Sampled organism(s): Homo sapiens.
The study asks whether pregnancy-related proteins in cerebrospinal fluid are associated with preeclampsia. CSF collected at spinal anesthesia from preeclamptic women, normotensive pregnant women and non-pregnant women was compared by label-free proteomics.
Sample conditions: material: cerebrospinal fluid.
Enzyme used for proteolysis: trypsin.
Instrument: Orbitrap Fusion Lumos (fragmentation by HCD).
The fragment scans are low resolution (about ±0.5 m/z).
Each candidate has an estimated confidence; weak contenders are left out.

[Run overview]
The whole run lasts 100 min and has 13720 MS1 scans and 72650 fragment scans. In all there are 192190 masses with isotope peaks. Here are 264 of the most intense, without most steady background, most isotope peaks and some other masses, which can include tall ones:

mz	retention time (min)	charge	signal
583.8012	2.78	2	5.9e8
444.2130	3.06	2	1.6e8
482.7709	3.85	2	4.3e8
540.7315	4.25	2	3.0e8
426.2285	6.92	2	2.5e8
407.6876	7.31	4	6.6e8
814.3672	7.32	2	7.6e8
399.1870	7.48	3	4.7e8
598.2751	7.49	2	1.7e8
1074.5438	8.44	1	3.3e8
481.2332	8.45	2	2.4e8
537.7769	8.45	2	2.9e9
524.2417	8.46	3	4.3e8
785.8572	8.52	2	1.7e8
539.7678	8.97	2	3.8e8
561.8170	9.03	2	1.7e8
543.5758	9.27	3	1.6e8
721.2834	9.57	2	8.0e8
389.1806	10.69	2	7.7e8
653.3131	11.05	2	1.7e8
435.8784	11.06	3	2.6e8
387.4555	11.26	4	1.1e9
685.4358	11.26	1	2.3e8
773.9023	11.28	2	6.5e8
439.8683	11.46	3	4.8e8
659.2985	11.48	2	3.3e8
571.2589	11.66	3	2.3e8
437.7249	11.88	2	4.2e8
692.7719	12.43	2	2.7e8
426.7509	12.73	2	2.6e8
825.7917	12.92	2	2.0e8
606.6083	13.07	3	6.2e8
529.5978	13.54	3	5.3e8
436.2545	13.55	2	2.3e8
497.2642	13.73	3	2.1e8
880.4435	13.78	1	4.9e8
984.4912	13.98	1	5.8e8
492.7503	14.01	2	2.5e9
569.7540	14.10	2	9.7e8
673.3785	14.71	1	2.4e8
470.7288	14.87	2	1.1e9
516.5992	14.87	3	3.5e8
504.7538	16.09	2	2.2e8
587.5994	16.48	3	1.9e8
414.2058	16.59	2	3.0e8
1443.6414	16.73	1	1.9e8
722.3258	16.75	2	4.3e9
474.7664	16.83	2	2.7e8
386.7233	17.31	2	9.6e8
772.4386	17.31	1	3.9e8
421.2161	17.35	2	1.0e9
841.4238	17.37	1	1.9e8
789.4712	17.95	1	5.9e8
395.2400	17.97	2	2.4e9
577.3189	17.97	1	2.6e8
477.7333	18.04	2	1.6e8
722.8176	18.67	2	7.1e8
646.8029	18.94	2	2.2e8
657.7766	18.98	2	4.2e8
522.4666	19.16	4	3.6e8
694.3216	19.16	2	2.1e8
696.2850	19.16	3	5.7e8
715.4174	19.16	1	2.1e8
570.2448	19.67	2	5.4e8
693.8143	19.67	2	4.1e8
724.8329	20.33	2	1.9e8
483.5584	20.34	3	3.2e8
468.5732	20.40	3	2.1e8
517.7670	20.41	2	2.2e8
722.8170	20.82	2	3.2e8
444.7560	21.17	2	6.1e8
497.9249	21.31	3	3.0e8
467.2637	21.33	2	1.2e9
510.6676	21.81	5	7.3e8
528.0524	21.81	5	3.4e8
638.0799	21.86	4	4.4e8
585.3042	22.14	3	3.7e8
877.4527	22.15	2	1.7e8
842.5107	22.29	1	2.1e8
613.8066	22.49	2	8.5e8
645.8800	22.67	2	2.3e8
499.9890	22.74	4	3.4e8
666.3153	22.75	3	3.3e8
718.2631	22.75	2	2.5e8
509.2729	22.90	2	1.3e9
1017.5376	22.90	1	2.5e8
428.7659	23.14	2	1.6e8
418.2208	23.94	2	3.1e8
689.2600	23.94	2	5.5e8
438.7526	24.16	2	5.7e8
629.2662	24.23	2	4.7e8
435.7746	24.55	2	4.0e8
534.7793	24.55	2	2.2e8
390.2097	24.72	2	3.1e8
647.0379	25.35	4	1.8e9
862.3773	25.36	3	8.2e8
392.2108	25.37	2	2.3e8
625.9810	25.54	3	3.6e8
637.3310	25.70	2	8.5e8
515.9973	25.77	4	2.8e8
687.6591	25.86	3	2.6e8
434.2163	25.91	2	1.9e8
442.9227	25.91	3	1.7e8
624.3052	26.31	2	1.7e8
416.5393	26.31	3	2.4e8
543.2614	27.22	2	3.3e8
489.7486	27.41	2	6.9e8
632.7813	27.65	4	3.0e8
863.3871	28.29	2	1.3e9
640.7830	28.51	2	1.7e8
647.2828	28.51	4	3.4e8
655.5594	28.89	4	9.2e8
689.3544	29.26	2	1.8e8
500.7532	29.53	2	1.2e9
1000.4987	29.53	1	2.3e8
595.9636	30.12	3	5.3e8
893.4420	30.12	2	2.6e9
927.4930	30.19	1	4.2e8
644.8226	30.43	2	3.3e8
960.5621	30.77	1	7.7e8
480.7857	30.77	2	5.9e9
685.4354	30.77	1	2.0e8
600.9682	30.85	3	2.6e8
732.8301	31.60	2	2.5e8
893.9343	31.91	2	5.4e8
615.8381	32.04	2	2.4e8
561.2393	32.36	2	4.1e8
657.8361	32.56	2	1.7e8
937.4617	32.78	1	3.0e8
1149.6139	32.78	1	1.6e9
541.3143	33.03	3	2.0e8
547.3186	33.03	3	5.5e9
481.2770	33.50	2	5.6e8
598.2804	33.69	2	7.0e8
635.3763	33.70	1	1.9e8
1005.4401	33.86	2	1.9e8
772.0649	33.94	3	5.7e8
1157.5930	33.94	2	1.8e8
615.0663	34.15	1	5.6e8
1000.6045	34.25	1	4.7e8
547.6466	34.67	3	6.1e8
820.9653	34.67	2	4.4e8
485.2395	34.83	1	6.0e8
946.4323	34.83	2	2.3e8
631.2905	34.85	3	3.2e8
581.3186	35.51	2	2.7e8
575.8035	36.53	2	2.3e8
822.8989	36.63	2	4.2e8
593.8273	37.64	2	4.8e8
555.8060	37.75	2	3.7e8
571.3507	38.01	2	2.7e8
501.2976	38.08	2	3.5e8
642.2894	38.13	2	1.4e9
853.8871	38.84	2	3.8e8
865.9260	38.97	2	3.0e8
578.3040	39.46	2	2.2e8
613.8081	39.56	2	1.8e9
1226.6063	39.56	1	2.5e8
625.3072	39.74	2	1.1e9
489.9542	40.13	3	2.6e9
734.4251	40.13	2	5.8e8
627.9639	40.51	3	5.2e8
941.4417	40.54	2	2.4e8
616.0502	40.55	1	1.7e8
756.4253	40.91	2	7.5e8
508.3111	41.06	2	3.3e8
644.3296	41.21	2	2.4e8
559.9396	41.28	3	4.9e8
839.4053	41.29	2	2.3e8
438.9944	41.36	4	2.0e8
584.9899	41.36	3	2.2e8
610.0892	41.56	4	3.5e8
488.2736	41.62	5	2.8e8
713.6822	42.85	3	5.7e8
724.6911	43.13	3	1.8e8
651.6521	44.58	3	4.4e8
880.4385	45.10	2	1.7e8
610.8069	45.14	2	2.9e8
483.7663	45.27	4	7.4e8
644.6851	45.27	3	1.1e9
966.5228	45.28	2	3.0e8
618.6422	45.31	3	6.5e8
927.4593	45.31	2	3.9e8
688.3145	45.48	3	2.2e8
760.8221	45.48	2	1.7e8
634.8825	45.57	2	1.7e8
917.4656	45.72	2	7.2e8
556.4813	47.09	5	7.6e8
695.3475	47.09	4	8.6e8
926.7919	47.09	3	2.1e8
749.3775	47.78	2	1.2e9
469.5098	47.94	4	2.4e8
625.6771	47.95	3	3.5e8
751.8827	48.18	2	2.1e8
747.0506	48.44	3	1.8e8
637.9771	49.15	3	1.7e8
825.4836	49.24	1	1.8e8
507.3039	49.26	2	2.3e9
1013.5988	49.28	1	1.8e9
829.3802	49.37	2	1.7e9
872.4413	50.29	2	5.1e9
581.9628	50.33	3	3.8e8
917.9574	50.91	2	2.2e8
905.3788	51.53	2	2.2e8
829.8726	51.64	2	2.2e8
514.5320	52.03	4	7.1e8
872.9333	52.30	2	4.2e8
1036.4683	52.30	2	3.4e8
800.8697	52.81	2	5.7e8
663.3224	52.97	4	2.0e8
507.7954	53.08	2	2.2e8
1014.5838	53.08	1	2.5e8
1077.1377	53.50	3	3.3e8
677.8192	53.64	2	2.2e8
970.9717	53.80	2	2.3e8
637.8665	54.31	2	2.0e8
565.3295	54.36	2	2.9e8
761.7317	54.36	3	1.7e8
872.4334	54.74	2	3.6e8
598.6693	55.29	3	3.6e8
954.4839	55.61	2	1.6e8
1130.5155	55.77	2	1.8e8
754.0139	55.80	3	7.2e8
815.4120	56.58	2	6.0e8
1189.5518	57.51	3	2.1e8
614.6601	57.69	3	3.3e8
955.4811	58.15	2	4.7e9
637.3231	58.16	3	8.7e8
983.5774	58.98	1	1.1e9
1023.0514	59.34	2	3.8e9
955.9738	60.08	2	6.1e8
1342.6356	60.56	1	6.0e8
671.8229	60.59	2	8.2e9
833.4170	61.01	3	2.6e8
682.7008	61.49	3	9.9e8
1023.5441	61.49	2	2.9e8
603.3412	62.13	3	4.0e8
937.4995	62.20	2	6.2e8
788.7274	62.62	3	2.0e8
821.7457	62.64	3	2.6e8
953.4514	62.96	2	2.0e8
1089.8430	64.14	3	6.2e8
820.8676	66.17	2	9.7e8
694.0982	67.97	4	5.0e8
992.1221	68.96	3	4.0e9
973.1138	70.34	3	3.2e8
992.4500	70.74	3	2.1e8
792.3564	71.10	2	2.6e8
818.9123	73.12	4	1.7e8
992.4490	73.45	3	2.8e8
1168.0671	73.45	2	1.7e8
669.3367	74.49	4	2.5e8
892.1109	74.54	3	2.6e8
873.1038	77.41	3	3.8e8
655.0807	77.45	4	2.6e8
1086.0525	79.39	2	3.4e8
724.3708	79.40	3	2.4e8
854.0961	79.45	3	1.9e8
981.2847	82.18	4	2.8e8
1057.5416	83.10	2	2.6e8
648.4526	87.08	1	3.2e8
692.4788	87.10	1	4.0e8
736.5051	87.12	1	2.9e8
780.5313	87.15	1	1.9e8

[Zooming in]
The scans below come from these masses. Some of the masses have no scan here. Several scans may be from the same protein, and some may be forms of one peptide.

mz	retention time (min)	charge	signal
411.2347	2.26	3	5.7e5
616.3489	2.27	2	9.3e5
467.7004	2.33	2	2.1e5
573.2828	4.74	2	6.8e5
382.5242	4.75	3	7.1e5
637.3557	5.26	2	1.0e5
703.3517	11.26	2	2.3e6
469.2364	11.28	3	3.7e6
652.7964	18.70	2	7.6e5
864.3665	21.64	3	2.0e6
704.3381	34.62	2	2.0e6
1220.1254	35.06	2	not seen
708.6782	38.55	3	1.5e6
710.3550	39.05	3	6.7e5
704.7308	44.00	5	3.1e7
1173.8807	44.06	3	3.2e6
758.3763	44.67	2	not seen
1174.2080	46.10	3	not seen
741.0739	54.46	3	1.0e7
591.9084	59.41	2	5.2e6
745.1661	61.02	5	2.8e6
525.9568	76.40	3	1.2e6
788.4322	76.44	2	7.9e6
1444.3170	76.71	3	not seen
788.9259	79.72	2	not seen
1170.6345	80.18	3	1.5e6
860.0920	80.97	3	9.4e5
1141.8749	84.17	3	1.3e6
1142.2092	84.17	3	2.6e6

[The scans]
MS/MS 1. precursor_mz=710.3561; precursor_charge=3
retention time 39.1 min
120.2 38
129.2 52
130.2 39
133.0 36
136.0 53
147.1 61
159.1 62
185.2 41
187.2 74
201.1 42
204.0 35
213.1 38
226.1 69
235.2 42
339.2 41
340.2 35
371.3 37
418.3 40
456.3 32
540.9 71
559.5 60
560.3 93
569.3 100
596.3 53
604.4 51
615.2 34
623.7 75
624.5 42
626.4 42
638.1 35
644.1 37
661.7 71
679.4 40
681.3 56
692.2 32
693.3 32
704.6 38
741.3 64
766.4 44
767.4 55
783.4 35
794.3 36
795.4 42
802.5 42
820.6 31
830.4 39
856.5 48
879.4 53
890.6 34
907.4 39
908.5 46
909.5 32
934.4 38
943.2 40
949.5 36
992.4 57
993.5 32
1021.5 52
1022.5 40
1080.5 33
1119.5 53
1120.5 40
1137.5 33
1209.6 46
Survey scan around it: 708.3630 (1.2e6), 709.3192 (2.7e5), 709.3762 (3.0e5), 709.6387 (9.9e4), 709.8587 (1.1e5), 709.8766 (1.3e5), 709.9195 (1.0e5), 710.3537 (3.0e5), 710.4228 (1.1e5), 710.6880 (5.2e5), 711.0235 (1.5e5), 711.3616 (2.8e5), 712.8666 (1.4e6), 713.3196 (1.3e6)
Top candidate: AEEEHLGILGPQ[Deamidated]LHADVGDK 0.95
Protein: Ceruloplasmin (CP, P00450)
Fragment matches: y1+ 147.1; y4+ 418.3; y6+ 604.4; y7+ 741.3; y10+ 1080.5; y10++ 540.9; y11+ 1137.5; y11++ 569.3; y15++ 767.4; b2+ 201.1; b7+ 766.4; b8+ 879.4; b9+ 992.4; b16++ 856.5; b18++ 934.4; parent-H2O+++ 704.6; b9+ iso1 993.5

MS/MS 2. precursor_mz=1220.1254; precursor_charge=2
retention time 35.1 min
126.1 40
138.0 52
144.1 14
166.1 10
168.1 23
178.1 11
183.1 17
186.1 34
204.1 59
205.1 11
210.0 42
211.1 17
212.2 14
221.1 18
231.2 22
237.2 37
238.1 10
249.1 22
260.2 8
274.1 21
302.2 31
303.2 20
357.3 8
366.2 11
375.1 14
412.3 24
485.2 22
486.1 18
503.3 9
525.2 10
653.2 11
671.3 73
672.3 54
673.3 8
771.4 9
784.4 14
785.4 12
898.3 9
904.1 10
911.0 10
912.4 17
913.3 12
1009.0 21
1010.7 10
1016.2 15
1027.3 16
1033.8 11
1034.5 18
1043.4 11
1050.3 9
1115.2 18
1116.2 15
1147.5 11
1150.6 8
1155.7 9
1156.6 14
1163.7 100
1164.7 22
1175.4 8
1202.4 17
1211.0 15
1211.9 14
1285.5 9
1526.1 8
Top candidate: LPPTTTC[Carbamidomethyl]QQQ[Deamidated]KEELLPAQDIK 0.60 or LPPTTTC[Carbamidomethyl]QQ[Deamidated]QKEELLPAQDIK 0.15 or LPPTTTC[Carbamidomethyl]Q[Deamidated]QQKEELLPAQDIK 0.10 or none of these 0.15
Protein: Complement factor B (CFB, P00751)
Fragment matches (top candidate): y2+ 260.2; y3+ 375.1; y4+ 503.3; y6+ 671.3; y7+ 784.4; y10+ 1155.7; y17++ 1016.2; y19++ 1115.2; y20++ 1163.7; b7+ 771.4; b9+ 1027.3; b10+ 1156.6; y3-H2O+ 357.3; a2+ 183.1; parent-H2O++ 1211.0

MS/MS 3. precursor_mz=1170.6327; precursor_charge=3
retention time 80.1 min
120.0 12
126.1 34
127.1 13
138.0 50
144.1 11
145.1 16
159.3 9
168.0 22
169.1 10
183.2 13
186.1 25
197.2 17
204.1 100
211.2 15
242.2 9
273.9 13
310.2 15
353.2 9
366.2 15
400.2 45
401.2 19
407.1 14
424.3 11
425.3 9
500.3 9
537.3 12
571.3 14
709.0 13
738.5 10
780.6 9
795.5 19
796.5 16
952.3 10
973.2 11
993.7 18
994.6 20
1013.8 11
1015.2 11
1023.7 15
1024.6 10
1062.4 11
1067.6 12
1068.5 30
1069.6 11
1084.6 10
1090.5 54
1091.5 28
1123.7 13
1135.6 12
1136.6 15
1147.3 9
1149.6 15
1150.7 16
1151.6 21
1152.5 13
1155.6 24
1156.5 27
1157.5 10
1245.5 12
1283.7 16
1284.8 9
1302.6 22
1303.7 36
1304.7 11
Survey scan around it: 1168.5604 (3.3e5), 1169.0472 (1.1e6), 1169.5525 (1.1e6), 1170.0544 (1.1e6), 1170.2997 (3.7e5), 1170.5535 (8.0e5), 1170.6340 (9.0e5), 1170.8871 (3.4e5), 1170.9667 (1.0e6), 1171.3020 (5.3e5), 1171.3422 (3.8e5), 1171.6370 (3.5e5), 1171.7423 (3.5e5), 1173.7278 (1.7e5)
Top candidate: AAVPIVNLKDELLFPSWEALFSGSEGPLKPGAR selected as M+1 0.30 or AAVPIVN[Deamidated]LKDELLFPSWEALFSGSEGPLKPGAR 0.10 or none of these 0.60
Protein: Collagen alpha-1(XVIII) chain (COL18A1, P39060), if the peptide is right
Fragment matches (top candidate): y4+ 400.2; y7+ 738.5; y8+ 795.5; y11+ 1068.5; y12+ 1155.6; y13+ 1302.6; y19++ 993.7; y21++ 1123.7; b3+ 242.2; b11+ 1150.7; a5+ 424.3; Imm-F 120.0; y11+ iso1 1069.6

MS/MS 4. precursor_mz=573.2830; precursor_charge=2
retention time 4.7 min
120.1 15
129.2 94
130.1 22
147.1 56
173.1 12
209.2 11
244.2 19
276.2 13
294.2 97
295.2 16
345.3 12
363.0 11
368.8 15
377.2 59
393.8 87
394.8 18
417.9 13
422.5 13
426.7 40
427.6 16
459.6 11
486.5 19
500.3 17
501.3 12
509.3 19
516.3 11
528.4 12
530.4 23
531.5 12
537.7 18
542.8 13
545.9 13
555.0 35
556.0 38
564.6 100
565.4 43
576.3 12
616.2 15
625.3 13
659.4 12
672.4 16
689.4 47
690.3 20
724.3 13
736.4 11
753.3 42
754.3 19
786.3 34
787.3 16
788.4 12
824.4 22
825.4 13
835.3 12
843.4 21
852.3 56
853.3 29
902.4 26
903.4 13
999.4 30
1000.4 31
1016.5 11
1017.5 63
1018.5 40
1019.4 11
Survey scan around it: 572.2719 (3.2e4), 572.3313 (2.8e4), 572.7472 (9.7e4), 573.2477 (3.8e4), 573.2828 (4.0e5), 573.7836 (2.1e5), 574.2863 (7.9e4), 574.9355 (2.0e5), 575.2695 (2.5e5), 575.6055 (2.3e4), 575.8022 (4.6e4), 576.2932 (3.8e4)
Top candidate: KDNEQ[Deamidated]HVFK 0.98
Protein: Complement factor B (CFB, P00751)
Fragment matches: y1+ 147.1; y2+ 294.2; y4+ 530.4; y5+ 659.4; y6+ 788.4; y7+ 902.4; y8+ 1017.5; y8++ 509.3; b2+ 244.2; b5+ 616.2; b6+ 753.3; b6++ 377.2; b7+ 852.3; b7++ 426.7; b8+ 999.4; y2-H2O+ 276.2; b6-NH3+ 736.4; b7-NH3+ 835.3; a7+ 824.4; b8++ or y8-H2O++ 500.3; parent-H2O++ 564.6; Imm-F 120.1; b6+ iso1 754.3; b7+ iso1 853.3; y7+ iso1 903.4; y8+ iso1 1018.5

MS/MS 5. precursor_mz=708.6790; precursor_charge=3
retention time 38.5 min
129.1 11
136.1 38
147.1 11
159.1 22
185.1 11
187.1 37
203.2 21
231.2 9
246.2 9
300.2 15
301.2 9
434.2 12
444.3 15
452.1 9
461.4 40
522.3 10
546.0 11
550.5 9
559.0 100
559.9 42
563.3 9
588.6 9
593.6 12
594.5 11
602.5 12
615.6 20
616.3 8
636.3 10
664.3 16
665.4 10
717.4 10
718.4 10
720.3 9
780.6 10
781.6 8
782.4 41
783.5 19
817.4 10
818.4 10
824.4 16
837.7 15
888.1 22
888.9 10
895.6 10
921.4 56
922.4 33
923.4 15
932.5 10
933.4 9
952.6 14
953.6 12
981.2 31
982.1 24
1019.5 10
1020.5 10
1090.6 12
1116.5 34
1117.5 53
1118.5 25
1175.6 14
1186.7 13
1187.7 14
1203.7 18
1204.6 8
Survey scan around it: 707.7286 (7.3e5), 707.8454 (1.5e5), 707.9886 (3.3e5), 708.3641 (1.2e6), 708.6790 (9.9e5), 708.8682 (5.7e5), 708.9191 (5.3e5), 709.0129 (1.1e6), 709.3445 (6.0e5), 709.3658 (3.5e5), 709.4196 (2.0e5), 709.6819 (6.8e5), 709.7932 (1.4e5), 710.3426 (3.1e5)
Top candidate: YGQ[Deamidated]TIRPIC[Carbamidomethyl]LPC[Carbamidomethyl]TEGTTR 0.95
Protein: Complement factor B (CFB, P00751)
Fragment matches: y4+ 434.2; y5+ 563.3; y6+ 664.3; y7+ 824.4; y8+ 921.4; y8++ 461.4; y14++ 837.7; y14+++ 559.0; y15++ 888.1; y16++ 952.6; y17++ 981.2; b6+ 720.3; b7+ 817.4; b9+ 1090.6; b9++ 546.0; b10+ 1203.7; b10++ 602.5; Imm-Y 136.1; y8+ iso1 922.4; b10+ iso1 1204.6

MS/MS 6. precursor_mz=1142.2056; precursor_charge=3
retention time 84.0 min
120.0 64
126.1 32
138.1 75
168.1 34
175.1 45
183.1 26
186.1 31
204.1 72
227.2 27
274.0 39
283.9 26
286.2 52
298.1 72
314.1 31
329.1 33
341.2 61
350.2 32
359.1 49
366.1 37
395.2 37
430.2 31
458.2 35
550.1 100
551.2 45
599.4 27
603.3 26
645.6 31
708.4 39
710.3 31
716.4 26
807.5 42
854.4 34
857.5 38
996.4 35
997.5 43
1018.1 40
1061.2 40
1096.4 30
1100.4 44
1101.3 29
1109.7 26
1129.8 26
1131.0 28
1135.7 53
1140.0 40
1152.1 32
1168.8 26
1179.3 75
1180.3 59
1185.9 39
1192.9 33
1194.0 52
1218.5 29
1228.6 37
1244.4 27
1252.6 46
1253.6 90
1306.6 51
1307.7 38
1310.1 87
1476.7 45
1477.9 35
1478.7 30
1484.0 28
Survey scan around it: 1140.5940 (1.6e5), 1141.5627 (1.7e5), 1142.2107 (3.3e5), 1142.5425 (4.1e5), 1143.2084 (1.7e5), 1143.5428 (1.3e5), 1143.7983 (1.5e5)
Top candidate: GDSVVWYLFSAGNEADVHGIYFSGNTYLWR selected as M+1 0.50 or GDSVVWYLFSAGNEADVHGIYFSGN[Deamidated]TYLWR 0.20 or GDSVVWYLFSAGN[Deamidated]EADVHGIYFSGNTYLWR 0.10 or none of these 0.20
Protein: Ceruloplasmin (CP, P00450), if the peptide is right
Fragment matches (top candidate): y1+ 175.1; y8+ 996.4; y10+ 1306.6; y11++ 710.3; y12+ 1476.7; y19++ 1100.4; y20++ 1135.7; y21++ 1179.3; y22++ 1252.6; y25++ 1484.0; b4+ 359.1; b5+ 458.2; y13++ or b7+ 807.5; Imm-F 120.0; y10+ iso1 1307.7; y12+ iso1 1477.9

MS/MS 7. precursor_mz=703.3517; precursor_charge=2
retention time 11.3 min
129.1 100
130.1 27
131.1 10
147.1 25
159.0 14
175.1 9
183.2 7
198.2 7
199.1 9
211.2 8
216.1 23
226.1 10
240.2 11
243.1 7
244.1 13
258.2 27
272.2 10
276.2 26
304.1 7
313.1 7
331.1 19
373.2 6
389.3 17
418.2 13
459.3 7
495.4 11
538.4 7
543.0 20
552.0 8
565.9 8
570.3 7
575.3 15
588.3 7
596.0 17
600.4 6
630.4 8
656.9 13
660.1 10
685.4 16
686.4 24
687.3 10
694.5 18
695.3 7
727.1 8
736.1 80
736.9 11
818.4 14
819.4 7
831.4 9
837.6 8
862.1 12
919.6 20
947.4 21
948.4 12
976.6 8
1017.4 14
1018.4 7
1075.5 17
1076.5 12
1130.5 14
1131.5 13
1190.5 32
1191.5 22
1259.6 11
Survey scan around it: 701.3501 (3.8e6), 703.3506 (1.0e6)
Top candidate: SKDKEDQWLEK 0.99
Protein: Neural cell adhesion molecule 2 (NCAM2, O15394)
Fragment matches: y1+ 147.1; y2+ 276.2; y3+ 389.3; y4+ 575.3; y6+ 818.4; y7+ 947.4; y8+ 1075.5; y8++ 538.4; y9+ 1190.5; y9++ 596.0; b2+ 216.1; b3+ 331.1; b4+ 459.3; b5+ 588.3; b7+ 831.4; b8+ 1017.4; b9+ 1130.5; b9++ 565.9; b10+ 1259.6; b10++ 630.4; y1-H2O+ 129.1; y2-H2O+ 258.2; b2-H2O+ 198.2; b2-NH3+ 199.1; b3-H2O+ 313.1; b5-H2O+ 570.3; y5-H2O+ or b6-H2O+ 685.4; y5-NH3+ or b6-NH3+ 686.4; parent-H2O++ 694.5; Imm-W 159.0; y6+ iso1 819.4; y7+ iso1 948.4; b8+ iso1 1018.4; y8+ iso1 1076.5; y9+ iso1 1191.5

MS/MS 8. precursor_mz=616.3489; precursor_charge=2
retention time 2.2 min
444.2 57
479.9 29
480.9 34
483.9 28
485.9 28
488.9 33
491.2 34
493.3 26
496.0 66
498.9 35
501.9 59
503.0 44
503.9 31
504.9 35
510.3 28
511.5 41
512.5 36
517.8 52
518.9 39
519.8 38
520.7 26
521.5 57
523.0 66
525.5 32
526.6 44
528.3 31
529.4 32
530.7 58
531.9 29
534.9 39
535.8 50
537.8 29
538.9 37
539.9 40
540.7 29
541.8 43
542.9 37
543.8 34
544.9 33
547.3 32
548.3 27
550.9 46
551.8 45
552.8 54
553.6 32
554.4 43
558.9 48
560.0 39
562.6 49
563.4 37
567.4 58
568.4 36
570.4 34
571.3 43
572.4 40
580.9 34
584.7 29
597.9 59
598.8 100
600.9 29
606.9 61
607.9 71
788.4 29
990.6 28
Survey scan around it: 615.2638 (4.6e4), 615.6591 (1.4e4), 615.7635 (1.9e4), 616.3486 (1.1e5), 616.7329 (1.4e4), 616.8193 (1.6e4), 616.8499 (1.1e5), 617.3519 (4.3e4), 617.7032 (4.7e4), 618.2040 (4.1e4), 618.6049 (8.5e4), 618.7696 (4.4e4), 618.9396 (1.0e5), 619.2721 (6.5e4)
Top candidate: LQGSHHKPLSK 0.95
Protein: Prosaposin receptor GPR37 (GPR37, O15354)
Fragment matches: y4+ 444.2; y9+ 990.6; b7+ 788.4

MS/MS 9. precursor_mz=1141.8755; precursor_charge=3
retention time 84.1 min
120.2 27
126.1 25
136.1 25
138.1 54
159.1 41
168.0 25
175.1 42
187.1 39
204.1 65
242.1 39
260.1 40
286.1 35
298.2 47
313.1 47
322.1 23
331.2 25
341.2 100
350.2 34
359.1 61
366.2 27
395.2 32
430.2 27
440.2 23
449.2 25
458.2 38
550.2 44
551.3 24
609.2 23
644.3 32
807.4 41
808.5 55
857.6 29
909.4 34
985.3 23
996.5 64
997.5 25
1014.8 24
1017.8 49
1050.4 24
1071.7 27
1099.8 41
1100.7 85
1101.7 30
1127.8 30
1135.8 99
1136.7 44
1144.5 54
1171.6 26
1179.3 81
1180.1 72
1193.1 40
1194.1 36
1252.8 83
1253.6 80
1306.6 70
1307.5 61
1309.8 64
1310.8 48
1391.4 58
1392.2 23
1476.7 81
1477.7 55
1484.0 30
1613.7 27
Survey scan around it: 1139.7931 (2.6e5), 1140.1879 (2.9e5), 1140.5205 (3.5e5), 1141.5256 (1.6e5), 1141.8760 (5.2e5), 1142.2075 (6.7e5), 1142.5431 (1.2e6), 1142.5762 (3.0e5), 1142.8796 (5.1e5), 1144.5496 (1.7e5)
Top candidate: GDSVVWYLFSAGNEADVHGIYFSGNTYLWR 0.99
Protein: Ceruloplasmin (CP, P00450)
Fragment matches: y1+ 175.1; y7+ 909.4; y8+ 996.5; y10+ 1306.6; y12+ 1476.7; y13+ 1613.7; y17++ 1014.8; y18++ 1071.7; y19++ 1099.8; y20++ 1135.8; y21++ 1179.3; y22++ 1252.8; y25++ 1484.0; b3+ 260.1; b4+ 359.1; b5+ 458.2; b6+ 644.3; b7+ 807.4; b3-H2O+ 242.1; b4-H2O+ 341.2; b5-H2O+ 440.2; a4+ 331.2; a5+ 430.2; b20-H2O++ or b9-NH3+ 1050.4; Imm-F 120.2; Imm-Y 136.1; Imm-W 159.1; y8+ iso1 997.5; y10+ iso1 1307.5; y12+ iso1 1477.7

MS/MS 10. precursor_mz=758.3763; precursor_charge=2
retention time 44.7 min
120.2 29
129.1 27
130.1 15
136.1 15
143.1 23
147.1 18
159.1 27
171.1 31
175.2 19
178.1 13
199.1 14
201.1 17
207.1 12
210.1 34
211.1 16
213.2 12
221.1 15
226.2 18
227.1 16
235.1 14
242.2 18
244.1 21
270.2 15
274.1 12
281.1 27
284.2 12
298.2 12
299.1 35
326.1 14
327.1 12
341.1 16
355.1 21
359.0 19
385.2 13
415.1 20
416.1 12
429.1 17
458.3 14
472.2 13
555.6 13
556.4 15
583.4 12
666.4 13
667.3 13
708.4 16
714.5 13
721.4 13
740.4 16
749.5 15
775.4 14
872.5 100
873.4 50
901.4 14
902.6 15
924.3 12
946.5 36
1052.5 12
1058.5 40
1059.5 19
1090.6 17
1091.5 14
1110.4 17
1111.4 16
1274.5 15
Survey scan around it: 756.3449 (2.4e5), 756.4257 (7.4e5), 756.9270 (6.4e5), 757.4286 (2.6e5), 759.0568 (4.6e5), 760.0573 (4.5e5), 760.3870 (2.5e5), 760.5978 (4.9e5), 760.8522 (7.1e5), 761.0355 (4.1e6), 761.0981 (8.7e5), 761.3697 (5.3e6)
Top candidate: AVASQ[Deamidated]WPEELASAR 0.70 or none of these 0.30
Protein: VPS10 domain-containing receptor SorCS3 (SORCS3, Q9UPU3), if the peptide is right
Fragment matches: y1+ 175.2; y7+ 775.4; y8+ 872.5; y9+ 1058.5; y11+ 1274.5; b2+ 171.1; b3+ 242.2; b5+ 458.3; a2+ 143.1; parent-H2O++ 749.5; Imm-W 159.1; y8+ iso1 873.4; y9+ iso1 1059.5

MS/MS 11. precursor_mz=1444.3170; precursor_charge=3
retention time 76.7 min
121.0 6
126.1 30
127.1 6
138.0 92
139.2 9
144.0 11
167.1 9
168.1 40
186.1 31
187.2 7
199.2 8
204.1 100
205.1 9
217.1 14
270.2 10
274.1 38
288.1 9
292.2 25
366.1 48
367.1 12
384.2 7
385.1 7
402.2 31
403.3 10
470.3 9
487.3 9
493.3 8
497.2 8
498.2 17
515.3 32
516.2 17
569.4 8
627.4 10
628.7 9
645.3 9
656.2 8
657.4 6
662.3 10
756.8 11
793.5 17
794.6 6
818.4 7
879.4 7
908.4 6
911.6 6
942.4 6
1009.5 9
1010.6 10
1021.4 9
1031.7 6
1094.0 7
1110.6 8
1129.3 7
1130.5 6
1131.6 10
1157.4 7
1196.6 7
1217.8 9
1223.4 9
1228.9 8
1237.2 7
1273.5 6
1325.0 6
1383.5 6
Top candidate: DTANLFPQTSLTLHMWPDTEGTFN[Deamidated]VEC[Carbamidomethyl]LTTDHYTGGMK selected as M+1 0.45 or DTANLFPQ[Deamidated]TSLTLHMWPDTEGTFNVEC[Carbamidomethyl]LTTDHYTGGMK selected as M+1 0.30 or DTANLFPQ[Deamidated]TSLTLHMWPDTEGTFN[Deamidated]VEC[Carbamidomethyl]LTTDHYTGGMK 0.10
Protein: Ceruloplasmin (CP, P00450)
Fragment matches (top candidate): y3++ 168.1; y5+ 493.3; y6+ 656.2; y7+ 793.5; y8+ 908.4; y9+ 1009.5; y10+ 1110.6; y12+ 1383.5; y13++ 756.8; y20++ 1131.6; b2+ 217.1; b3+ 288.1; b4+ 402.2; b5+ 515.3; b6+ 662.3; b2-H2O+ 199.2; b3-H2O+ 270.2; b4-H2O+ 384.2; b4-NH3+ 385.1; b5-H2O+ 497.2; b5-NH3+ 498.2; a5+ 487.3; b6-NH3+ or b12++ 645.3; b4+ iso1 403.3; y7+ iso1 794.6

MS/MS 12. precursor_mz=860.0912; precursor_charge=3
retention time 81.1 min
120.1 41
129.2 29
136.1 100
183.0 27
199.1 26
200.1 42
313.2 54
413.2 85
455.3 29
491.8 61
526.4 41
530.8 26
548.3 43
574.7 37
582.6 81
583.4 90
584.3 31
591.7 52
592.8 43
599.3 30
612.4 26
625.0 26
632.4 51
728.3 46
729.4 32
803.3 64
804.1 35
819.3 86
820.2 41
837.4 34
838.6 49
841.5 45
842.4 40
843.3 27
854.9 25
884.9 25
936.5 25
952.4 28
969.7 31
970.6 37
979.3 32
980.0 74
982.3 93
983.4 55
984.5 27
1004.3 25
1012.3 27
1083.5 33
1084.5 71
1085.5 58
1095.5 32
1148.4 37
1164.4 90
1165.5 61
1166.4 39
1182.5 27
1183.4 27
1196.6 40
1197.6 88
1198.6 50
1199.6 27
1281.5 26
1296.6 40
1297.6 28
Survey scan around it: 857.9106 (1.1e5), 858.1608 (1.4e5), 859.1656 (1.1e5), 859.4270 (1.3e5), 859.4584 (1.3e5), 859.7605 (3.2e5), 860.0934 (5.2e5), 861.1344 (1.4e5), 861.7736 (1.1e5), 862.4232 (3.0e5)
Top candidate: Q[Deamidated]NLLRPMQLSVTEDGYIHYGDK 0.25 or none of these 0.75
Protein: Cilia- and flagella-associated protein 161 (CFAP161, Q6P656), if the peptide is right
Fragment matches: y8+ 952.4; y10+ 1196.6; b8+ 982.3; b8++ 491.8; b9+ 1095.5; b9++ 548.3; b10+ 1182.5; b10++ 591.7; b11+ 1281.5; y1-H2O+ 129.2; Imm-Y 136.1; b8+ iso1 983.4

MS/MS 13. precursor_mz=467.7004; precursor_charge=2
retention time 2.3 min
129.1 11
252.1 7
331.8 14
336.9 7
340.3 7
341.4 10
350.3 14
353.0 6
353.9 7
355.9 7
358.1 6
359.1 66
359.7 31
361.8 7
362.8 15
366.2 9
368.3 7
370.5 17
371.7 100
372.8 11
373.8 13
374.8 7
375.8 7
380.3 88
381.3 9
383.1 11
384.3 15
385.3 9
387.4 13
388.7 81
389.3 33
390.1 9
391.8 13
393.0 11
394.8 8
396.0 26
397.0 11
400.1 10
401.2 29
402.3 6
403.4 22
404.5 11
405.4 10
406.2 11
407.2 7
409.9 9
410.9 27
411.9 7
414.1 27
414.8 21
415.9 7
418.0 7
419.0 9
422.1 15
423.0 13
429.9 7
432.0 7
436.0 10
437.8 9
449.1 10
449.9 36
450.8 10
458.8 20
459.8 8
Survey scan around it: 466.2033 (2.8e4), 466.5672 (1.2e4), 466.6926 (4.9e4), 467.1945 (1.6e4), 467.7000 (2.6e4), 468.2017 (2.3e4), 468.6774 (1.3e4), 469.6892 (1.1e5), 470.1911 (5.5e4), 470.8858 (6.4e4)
Top candidate: not identified

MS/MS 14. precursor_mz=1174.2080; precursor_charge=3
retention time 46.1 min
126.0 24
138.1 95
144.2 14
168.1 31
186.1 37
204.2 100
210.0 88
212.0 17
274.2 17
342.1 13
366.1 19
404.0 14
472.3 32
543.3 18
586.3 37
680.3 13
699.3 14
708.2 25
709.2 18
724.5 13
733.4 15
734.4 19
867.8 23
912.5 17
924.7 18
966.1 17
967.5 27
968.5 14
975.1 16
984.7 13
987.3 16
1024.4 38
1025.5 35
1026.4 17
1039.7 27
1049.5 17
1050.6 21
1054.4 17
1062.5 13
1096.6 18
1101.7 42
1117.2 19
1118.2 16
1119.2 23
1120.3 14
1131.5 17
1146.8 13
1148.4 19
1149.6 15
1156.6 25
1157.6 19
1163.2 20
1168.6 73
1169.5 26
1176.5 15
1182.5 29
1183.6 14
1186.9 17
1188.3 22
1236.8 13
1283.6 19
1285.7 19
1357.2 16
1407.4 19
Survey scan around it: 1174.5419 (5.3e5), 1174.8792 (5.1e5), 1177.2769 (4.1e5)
Top candidate: GLTEGLHGFHVHEFGDN[Deamidated]TAGC[Carbamidomethyl]TSAGPHFNPLSR 0.45 or GLTEGLHGFHVHEFGDNTAGC[Carbamidomethyl]TSAGPHFN[Deamidated]PLSR 0.15 or none of these 0.40
Protein: Superoxide dismutase [Cu-Zn] (SOD1, P00441), if the peptide is right
Fragment matches (top candidate): y4+ 472.3; y5+ 586.3; y6+ 733.4; y8+ 967.5; y9+ 1024.4; y11+ 1182.5; y12+ 1283.6; y20++ 1054.4; y22++ 1186.9; y23++ 1236.8; y26++ 1407.4; b9+ 912.5; b10+ 1049.5; b11+ 1148.4; b12+ 1285.7; b16++ 867.8; b20++ 1039.7; a7+ 680.3; b7+ or b13++ 708.2; y8+ iso1 968.5; y11+ iso1 1183.6

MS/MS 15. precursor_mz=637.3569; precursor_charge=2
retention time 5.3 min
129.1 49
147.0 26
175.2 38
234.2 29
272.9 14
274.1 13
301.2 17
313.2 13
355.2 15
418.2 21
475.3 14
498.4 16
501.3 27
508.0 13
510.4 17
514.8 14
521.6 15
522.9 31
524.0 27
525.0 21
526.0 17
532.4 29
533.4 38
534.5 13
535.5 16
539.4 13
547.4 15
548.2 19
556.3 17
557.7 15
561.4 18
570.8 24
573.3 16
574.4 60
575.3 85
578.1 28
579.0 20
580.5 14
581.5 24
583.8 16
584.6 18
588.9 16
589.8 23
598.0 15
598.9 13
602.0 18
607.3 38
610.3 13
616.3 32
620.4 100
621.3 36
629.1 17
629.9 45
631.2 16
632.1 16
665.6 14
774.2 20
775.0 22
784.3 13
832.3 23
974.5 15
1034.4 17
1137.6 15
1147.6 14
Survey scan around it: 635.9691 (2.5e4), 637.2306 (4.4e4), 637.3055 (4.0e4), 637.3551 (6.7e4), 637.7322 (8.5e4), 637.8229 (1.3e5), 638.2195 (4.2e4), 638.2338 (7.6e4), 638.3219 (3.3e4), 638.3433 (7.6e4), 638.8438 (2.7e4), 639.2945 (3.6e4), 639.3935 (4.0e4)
Top candidate: unassigned

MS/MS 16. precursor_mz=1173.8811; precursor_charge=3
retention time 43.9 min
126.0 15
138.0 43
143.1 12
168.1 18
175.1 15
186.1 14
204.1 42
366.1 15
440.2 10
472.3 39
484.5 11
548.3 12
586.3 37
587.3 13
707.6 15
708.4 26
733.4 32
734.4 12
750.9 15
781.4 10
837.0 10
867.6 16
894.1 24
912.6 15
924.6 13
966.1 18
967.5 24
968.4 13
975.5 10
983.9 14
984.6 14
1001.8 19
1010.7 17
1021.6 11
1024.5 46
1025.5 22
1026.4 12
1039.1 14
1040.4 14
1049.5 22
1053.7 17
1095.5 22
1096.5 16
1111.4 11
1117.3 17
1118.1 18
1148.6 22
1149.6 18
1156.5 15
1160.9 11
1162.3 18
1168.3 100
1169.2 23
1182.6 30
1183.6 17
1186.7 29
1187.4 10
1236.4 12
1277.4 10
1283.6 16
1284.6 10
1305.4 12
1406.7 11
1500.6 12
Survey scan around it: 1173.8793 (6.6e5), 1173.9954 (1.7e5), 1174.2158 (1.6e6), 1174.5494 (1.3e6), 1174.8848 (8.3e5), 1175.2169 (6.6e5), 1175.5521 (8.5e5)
Top candidate: GLTEGLHGFHVHEFGDNTAGC[Carbamidomethyl]TSAGPHFNPLSR 0.99
Protein: Superoxide dismutase [Cu-Zn] (SOD1, P00441)
Fragment matches: y1+ 175.1; y4+ 472.3; y5+ 586.3; y6+ 733.4; y8+ 967.5; y8++ 484.5; y9+ 1024.5; y10+ 1095.5; y10++ 548.3; y11+ 1182.6; y12+ 1283.6; y14+ 1500.6; y14++ 750.9; y16++ 837.0; y17++ 894.1; y20++ 1053.7; y21++ 1118.1; y22++ 1186.7; y23++ 1236.4; y26++ 1406.7; y27+++ 983.9; b7+ 708.4; b9+ 912.6; b10+ 1049.5; b11+ 1148.6; b14++ 781.4; b16++ 867.6; b17++ 924.6; b19++ 1010.7; b20++ 1039.1; b25++ 1277.4; b5-H2O+ 440.2; b18-H2O++ 966.1; a2+ 143.1; y5+ iso1 587.3; y6+ iso1 734.4; y8+ iso1 968.4; y9+ iso1 1025.5; y10+ iso1 1096.5; b11+ iso1 1149.6; y11+ iso1 1183.6; y12+ iso1 1284.6

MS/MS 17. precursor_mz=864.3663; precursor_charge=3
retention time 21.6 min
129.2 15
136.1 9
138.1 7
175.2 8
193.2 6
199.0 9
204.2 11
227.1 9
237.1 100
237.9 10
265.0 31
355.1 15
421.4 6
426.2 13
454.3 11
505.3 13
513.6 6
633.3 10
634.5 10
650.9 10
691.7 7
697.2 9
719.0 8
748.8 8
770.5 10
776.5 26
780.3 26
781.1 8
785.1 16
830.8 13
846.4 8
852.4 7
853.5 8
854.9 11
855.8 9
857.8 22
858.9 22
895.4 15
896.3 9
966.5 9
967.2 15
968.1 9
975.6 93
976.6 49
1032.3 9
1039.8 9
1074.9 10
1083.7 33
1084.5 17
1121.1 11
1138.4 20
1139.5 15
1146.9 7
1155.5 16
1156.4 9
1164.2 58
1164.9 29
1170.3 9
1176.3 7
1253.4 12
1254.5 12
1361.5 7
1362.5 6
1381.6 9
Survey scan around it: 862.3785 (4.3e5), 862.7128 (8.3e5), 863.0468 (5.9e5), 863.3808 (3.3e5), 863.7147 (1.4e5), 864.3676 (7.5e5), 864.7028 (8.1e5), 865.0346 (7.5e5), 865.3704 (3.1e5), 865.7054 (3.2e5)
Top candidate: TYC[Carbamidomethyl]SEPEKVDKDNEDFQESNR selected as M+1 0.20 or TYC[Carbamidomethyl]SEPEKVDKDN[Deamidated]EDFQESNR 0.10 or none of these 0.70
Protein: Ceruloplasmin (CP, P00450), if the peptide is right
Fragment matches (top candidate): y1+ 175.2; y4+ 505.3; y5+ 633.3; y6+ 780.3; y7+ 895.4; y9+ 1138.4; y10+ 1253.4; y11+ 1381.6; y11++ 691.7; y12++ 748.8; y16++ 975.6; y16+++ 650.9; y17++ 1039.8; y18++ 1083.7; b2+ 265.0; y14-H2O++ 853.5; y16-H2O++ 966.5; a2+ 237.1; Imm-Y 136.1; y6+ iso1 781.1; y7+ iso1 896.3; y9+ iso1 1139.5; y10+ iso1 1254.5

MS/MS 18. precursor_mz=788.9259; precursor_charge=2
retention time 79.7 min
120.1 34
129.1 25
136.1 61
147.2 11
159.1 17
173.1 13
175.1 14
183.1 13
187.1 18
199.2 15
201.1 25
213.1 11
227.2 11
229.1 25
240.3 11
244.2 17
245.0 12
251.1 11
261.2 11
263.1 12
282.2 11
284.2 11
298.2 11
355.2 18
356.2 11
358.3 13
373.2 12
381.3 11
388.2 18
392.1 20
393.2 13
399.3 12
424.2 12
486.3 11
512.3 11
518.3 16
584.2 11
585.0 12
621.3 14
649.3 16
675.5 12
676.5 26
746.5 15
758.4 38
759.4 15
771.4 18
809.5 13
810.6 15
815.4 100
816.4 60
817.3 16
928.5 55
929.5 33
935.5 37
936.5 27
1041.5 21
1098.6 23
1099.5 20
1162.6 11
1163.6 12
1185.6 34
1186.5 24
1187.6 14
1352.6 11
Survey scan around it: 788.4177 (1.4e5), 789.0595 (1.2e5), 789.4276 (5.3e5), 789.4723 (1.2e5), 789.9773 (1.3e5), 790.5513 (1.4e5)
Top candidate: unassigned

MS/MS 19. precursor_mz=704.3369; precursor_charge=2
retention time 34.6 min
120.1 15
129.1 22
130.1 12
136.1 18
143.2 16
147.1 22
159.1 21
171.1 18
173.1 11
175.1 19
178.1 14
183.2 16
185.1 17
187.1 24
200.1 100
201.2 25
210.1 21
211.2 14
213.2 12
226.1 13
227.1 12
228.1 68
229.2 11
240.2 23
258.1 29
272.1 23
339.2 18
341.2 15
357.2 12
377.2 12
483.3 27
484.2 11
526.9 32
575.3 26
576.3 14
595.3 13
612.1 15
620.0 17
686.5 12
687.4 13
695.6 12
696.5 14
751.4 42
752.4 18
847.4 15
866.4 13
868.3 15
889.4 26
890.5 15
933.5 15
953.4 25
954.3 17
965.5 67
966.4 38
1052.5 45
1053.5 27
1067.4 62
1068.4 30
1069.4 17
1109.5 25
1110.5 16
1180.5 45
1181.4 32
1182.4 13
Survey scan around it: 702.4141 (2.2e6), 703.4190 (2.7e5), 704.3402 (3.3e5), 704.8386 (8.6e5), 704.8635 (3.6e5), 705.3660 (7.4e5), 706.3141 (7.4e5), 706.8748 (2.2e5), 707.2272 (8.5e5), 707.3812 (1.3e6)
Top candidate: NIINSDGGPYVCR 0.99
Protein: Neural cell adhesion molecule 2 (NCAM2, O15394)
Fragment matches: y1+ 175.1; y3+ 377.2; y7+ 751.4; y8+ 866.4; y9+ 953.4; y10+ 1067.4; y11+ 1180.5; b2+ 228.1; b3+ 341.2; b9+ 868.3; b2-H2O+ 210.1; a2+ 200.1; parent-H2O++ 695.6; Imm-Y 136.1; y7+ iso1 752.4; y9+ iso1 954.3; y10+ iso1 1068.4; y11+ iso1 1181.4

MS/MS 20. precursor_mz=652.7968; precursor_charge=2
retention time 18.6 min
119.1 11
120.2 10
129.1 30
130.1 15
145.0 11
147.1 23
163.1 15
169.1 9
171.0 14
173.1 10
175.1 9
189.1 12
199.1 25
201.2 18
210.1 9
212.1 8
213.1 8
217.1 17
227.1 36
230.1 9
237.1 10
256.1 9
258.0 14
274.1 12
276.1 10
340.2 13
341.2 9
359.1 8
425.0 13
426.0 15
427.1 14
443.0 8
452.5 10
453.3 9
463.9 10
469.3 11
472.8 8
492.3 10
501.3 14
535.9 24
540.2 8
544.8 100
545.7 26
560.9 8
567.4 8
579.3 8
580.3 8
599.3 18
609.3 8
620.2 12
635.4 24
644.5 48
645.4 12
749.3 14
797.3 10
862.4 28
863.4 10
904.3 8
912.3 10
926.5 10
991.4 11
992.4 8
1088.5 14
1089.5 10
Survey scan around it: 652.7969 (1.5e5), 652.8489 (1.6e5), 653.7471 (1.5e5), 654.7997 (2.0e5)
Top candidate: TDPELEKEAEGS 0.99
Protein: Chordin (CHRD, Q9H2X0)
Fragment matches: y2+ 163.1; y5+ 492.3; y6+ 620.2; y7+ 749.3; y8+ 862.4; y9+ 991.4; y10+ 1088.5; y10++ 544.8; b2+ 217.1; b4+ 443.0; y2-H2O+ 145.0; y3-H2O+ 274.1; b2-H2O+ 199.1; a2+ 189.1; y8+ iso1 863.4; y9+ iso1 992.4; y10+ iso1 1089.5

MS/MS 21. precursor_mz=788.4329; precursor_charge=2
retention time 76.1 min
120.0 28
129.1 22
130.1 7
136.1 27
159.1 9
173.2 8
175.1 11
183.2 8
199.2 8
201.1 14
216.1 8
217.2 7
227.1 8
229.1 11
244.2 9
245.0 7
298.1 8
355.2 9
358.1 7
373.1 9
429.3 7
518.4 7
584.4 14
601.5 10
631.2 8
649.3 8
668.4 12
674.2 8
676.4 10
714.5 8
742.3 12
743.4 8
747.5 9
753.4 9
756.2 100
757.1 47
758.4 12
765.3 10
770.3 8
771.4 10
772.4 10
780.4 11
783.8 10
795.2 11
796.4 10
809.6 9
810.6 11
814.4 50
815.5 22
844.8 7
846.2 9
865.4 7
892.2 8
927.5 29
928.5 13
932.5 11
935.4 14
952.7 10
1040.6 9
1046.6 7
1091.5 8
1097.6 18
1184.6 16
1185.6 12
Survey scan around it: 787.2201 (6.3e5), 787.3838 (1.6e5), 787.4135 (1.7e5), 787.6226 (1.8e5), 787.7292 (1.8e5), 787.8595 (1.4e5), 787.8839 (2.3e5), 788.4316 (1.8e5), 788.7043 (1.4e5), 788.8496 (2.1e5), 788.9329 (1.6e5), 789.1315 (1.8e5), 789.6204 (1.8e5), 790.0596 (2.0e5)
Top candidate: DLYSGLIGPLIVC[Carbamidomethyl]R 0.99
Protein: Ceruloplasmin (CP, P00450)
Fragment matches: y1+ 175.1; y7+ 814.4; y8+ 927.5; y9+ 1040.6; y10+ 1097.6; y11+ 1184.6; y12++ 674.2; b2+ 229.1; b6+ 649.3; b5-H2O+ 518.4; b6-H2O+ 631.2; a2+ 201.1; Imm-Y 136.1; y7+ iso1 815.5; y8+ iso1 928.5; y11+ iso1 1185.6

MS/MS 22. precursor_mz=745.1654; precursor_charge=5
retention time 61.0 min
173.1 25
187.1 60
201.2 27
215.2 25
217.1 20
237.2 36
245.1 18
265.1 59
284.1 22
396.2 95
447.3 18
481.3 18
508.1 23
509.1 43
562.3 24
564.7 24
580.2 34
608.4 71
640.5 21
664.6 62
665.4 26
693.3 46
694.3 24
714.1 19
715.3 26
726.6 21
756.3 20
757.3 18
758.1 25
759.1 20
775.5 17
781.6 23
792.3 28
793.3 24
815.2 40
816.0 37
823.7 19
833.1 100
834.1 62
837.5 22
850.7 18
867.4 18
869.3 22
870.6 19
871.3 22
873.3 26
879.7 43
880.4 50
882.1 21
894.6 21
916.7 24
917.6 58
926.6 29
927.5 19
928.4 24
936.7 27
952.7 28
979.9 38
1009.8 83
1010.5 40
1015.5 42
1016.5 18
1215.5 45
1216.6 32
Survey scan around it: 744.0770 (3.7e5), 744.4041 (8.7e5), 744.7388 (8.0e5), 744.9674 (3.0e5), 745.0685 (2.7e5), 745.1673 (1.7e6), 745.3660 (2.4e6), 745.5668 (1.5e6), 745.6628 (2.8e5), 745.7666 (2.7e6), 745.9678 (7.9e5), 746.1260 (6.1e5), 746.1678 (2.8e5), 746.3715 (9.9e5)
Top candidate: no confident match

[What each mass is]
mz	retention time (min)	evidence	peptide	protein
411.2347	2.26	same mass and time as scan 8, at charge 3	LQGSHHKPLSK	GPR37
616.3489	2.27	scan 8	LQGSHHKPLSK	GPR37
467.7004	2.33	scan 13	not assigned	-
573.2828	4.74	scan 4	KDNEQ[Deamidated]HVFK	CFB
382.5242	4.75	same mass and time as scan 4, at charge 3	KDNEQ[Deamidated]HVFK	CFB
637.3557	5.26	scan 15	not assigned	-
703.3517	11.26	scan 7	SKDKEDQWLEK	NCAM2
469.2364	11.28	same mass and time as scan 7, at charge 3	SKDKEDQWLEK	NCAM2
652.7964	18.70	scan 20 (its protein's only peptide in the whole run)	TDPELEKEAEGS	CHRD (rests on one peptide)
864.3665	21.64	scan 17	TYC[Carbamidomethyl]SEPEKVDKDNEDFQESNR selected as M+1 (only a guess)	CP, if the peptide is right
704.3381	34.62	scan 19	NIINSDGGPYVCR	NCAM2
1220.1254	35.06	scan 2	LPPTTTC[Carbamidomethyl]QQQ[Deamidated]KEELLPAQDIK (site uncertain)	CFB
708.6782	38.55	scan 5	YGQ[Deamidated]TIRPIC[Carbamidomethyl]LPC[Carbamidomethyl]TEGTTR	CFB
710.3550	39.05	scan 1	AEEEHLGILGPQ[Deamidated]LHADVGDK	CP
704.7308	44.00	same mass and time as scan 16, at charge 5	GLTEGLHGFHVHEFGDNTAGC[Carbamidomethyl]TSAGPHFNPLSR	SOD1
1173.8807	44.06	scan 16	GLTEGLHGFHVHEFGDNTAGC[Carbamidomethyl]TSAGPHFNPLSR	SOD1
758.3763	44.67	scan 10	AVASQ[Deamidated]WPEELASAR (uncertain)	SORCS3, if the peptide is right
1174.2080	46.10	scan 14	GLTEGLHGFHVHEFGDN[Deamidated]TAGC[Carbamidomethyl]TSAGPHFNPLSR (only a guess)	SOD1, if the peptide is right
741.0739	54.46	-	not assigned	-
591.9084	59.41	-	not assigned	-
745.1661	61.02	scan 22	not assigned	-
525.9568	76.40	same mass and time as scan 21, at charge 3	DLYSGLIGPLIVC[Carbamidomethyl]R	CP
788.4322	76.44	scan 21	DLYSGLIGPLIVC[Carbamidomethyl]R	CP
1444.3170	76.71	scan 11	DTANLFPQTSLTLHMWPDTEGTFN[Deamidated]VEC[Carbamidomethyl]LTTDHYTGGMK selected as M+1 (uncertain)	CP
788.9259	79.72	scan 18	not assigned	-
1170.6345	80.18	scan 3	AAVPIVNLKDELLFPSWEALFSGSEGPLKPGAR selected as M+1 (only a guess)	COL18A1, if the peptide is right
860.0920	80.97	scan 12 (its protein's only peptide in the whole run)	Q[Deamidated]NLLRPMQLSVTEDGYIHYGDK (only a guess)	CFAP161, if the peptide is right (rests on one peptide)
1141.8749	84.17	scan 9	GDSVVWYLFSAGNEADVHGIYFSGNTYLWR	CP
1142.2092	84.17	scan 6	GDSVVWYLFSAGNEADVHGIYFSGNTYLWR selected as M+1 (uncertain)	CP, if the peptide is right

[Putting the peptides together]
- Scans 1, 9, 11 and 21: 4 peptides of Ceruloplasmin (CP, P00450). These scans cover residues 639-668, 673-710, 800-819 and 888-901 of its 1065 residues. Scans 6 and 17 may belong here too.
- Scans 2, 4 and 5: 3 peptides of Complement factor B (CFB, P00751). These scans cover residues 446-454, 588-605 and 609-629 of its 764 residues.
- Scans 7 and 19: 2 peptides of Neural cell adhesion molecule 2 (NCAM2, O15394). These scans cover residues 270-282 and 632-642 of its 837 residues.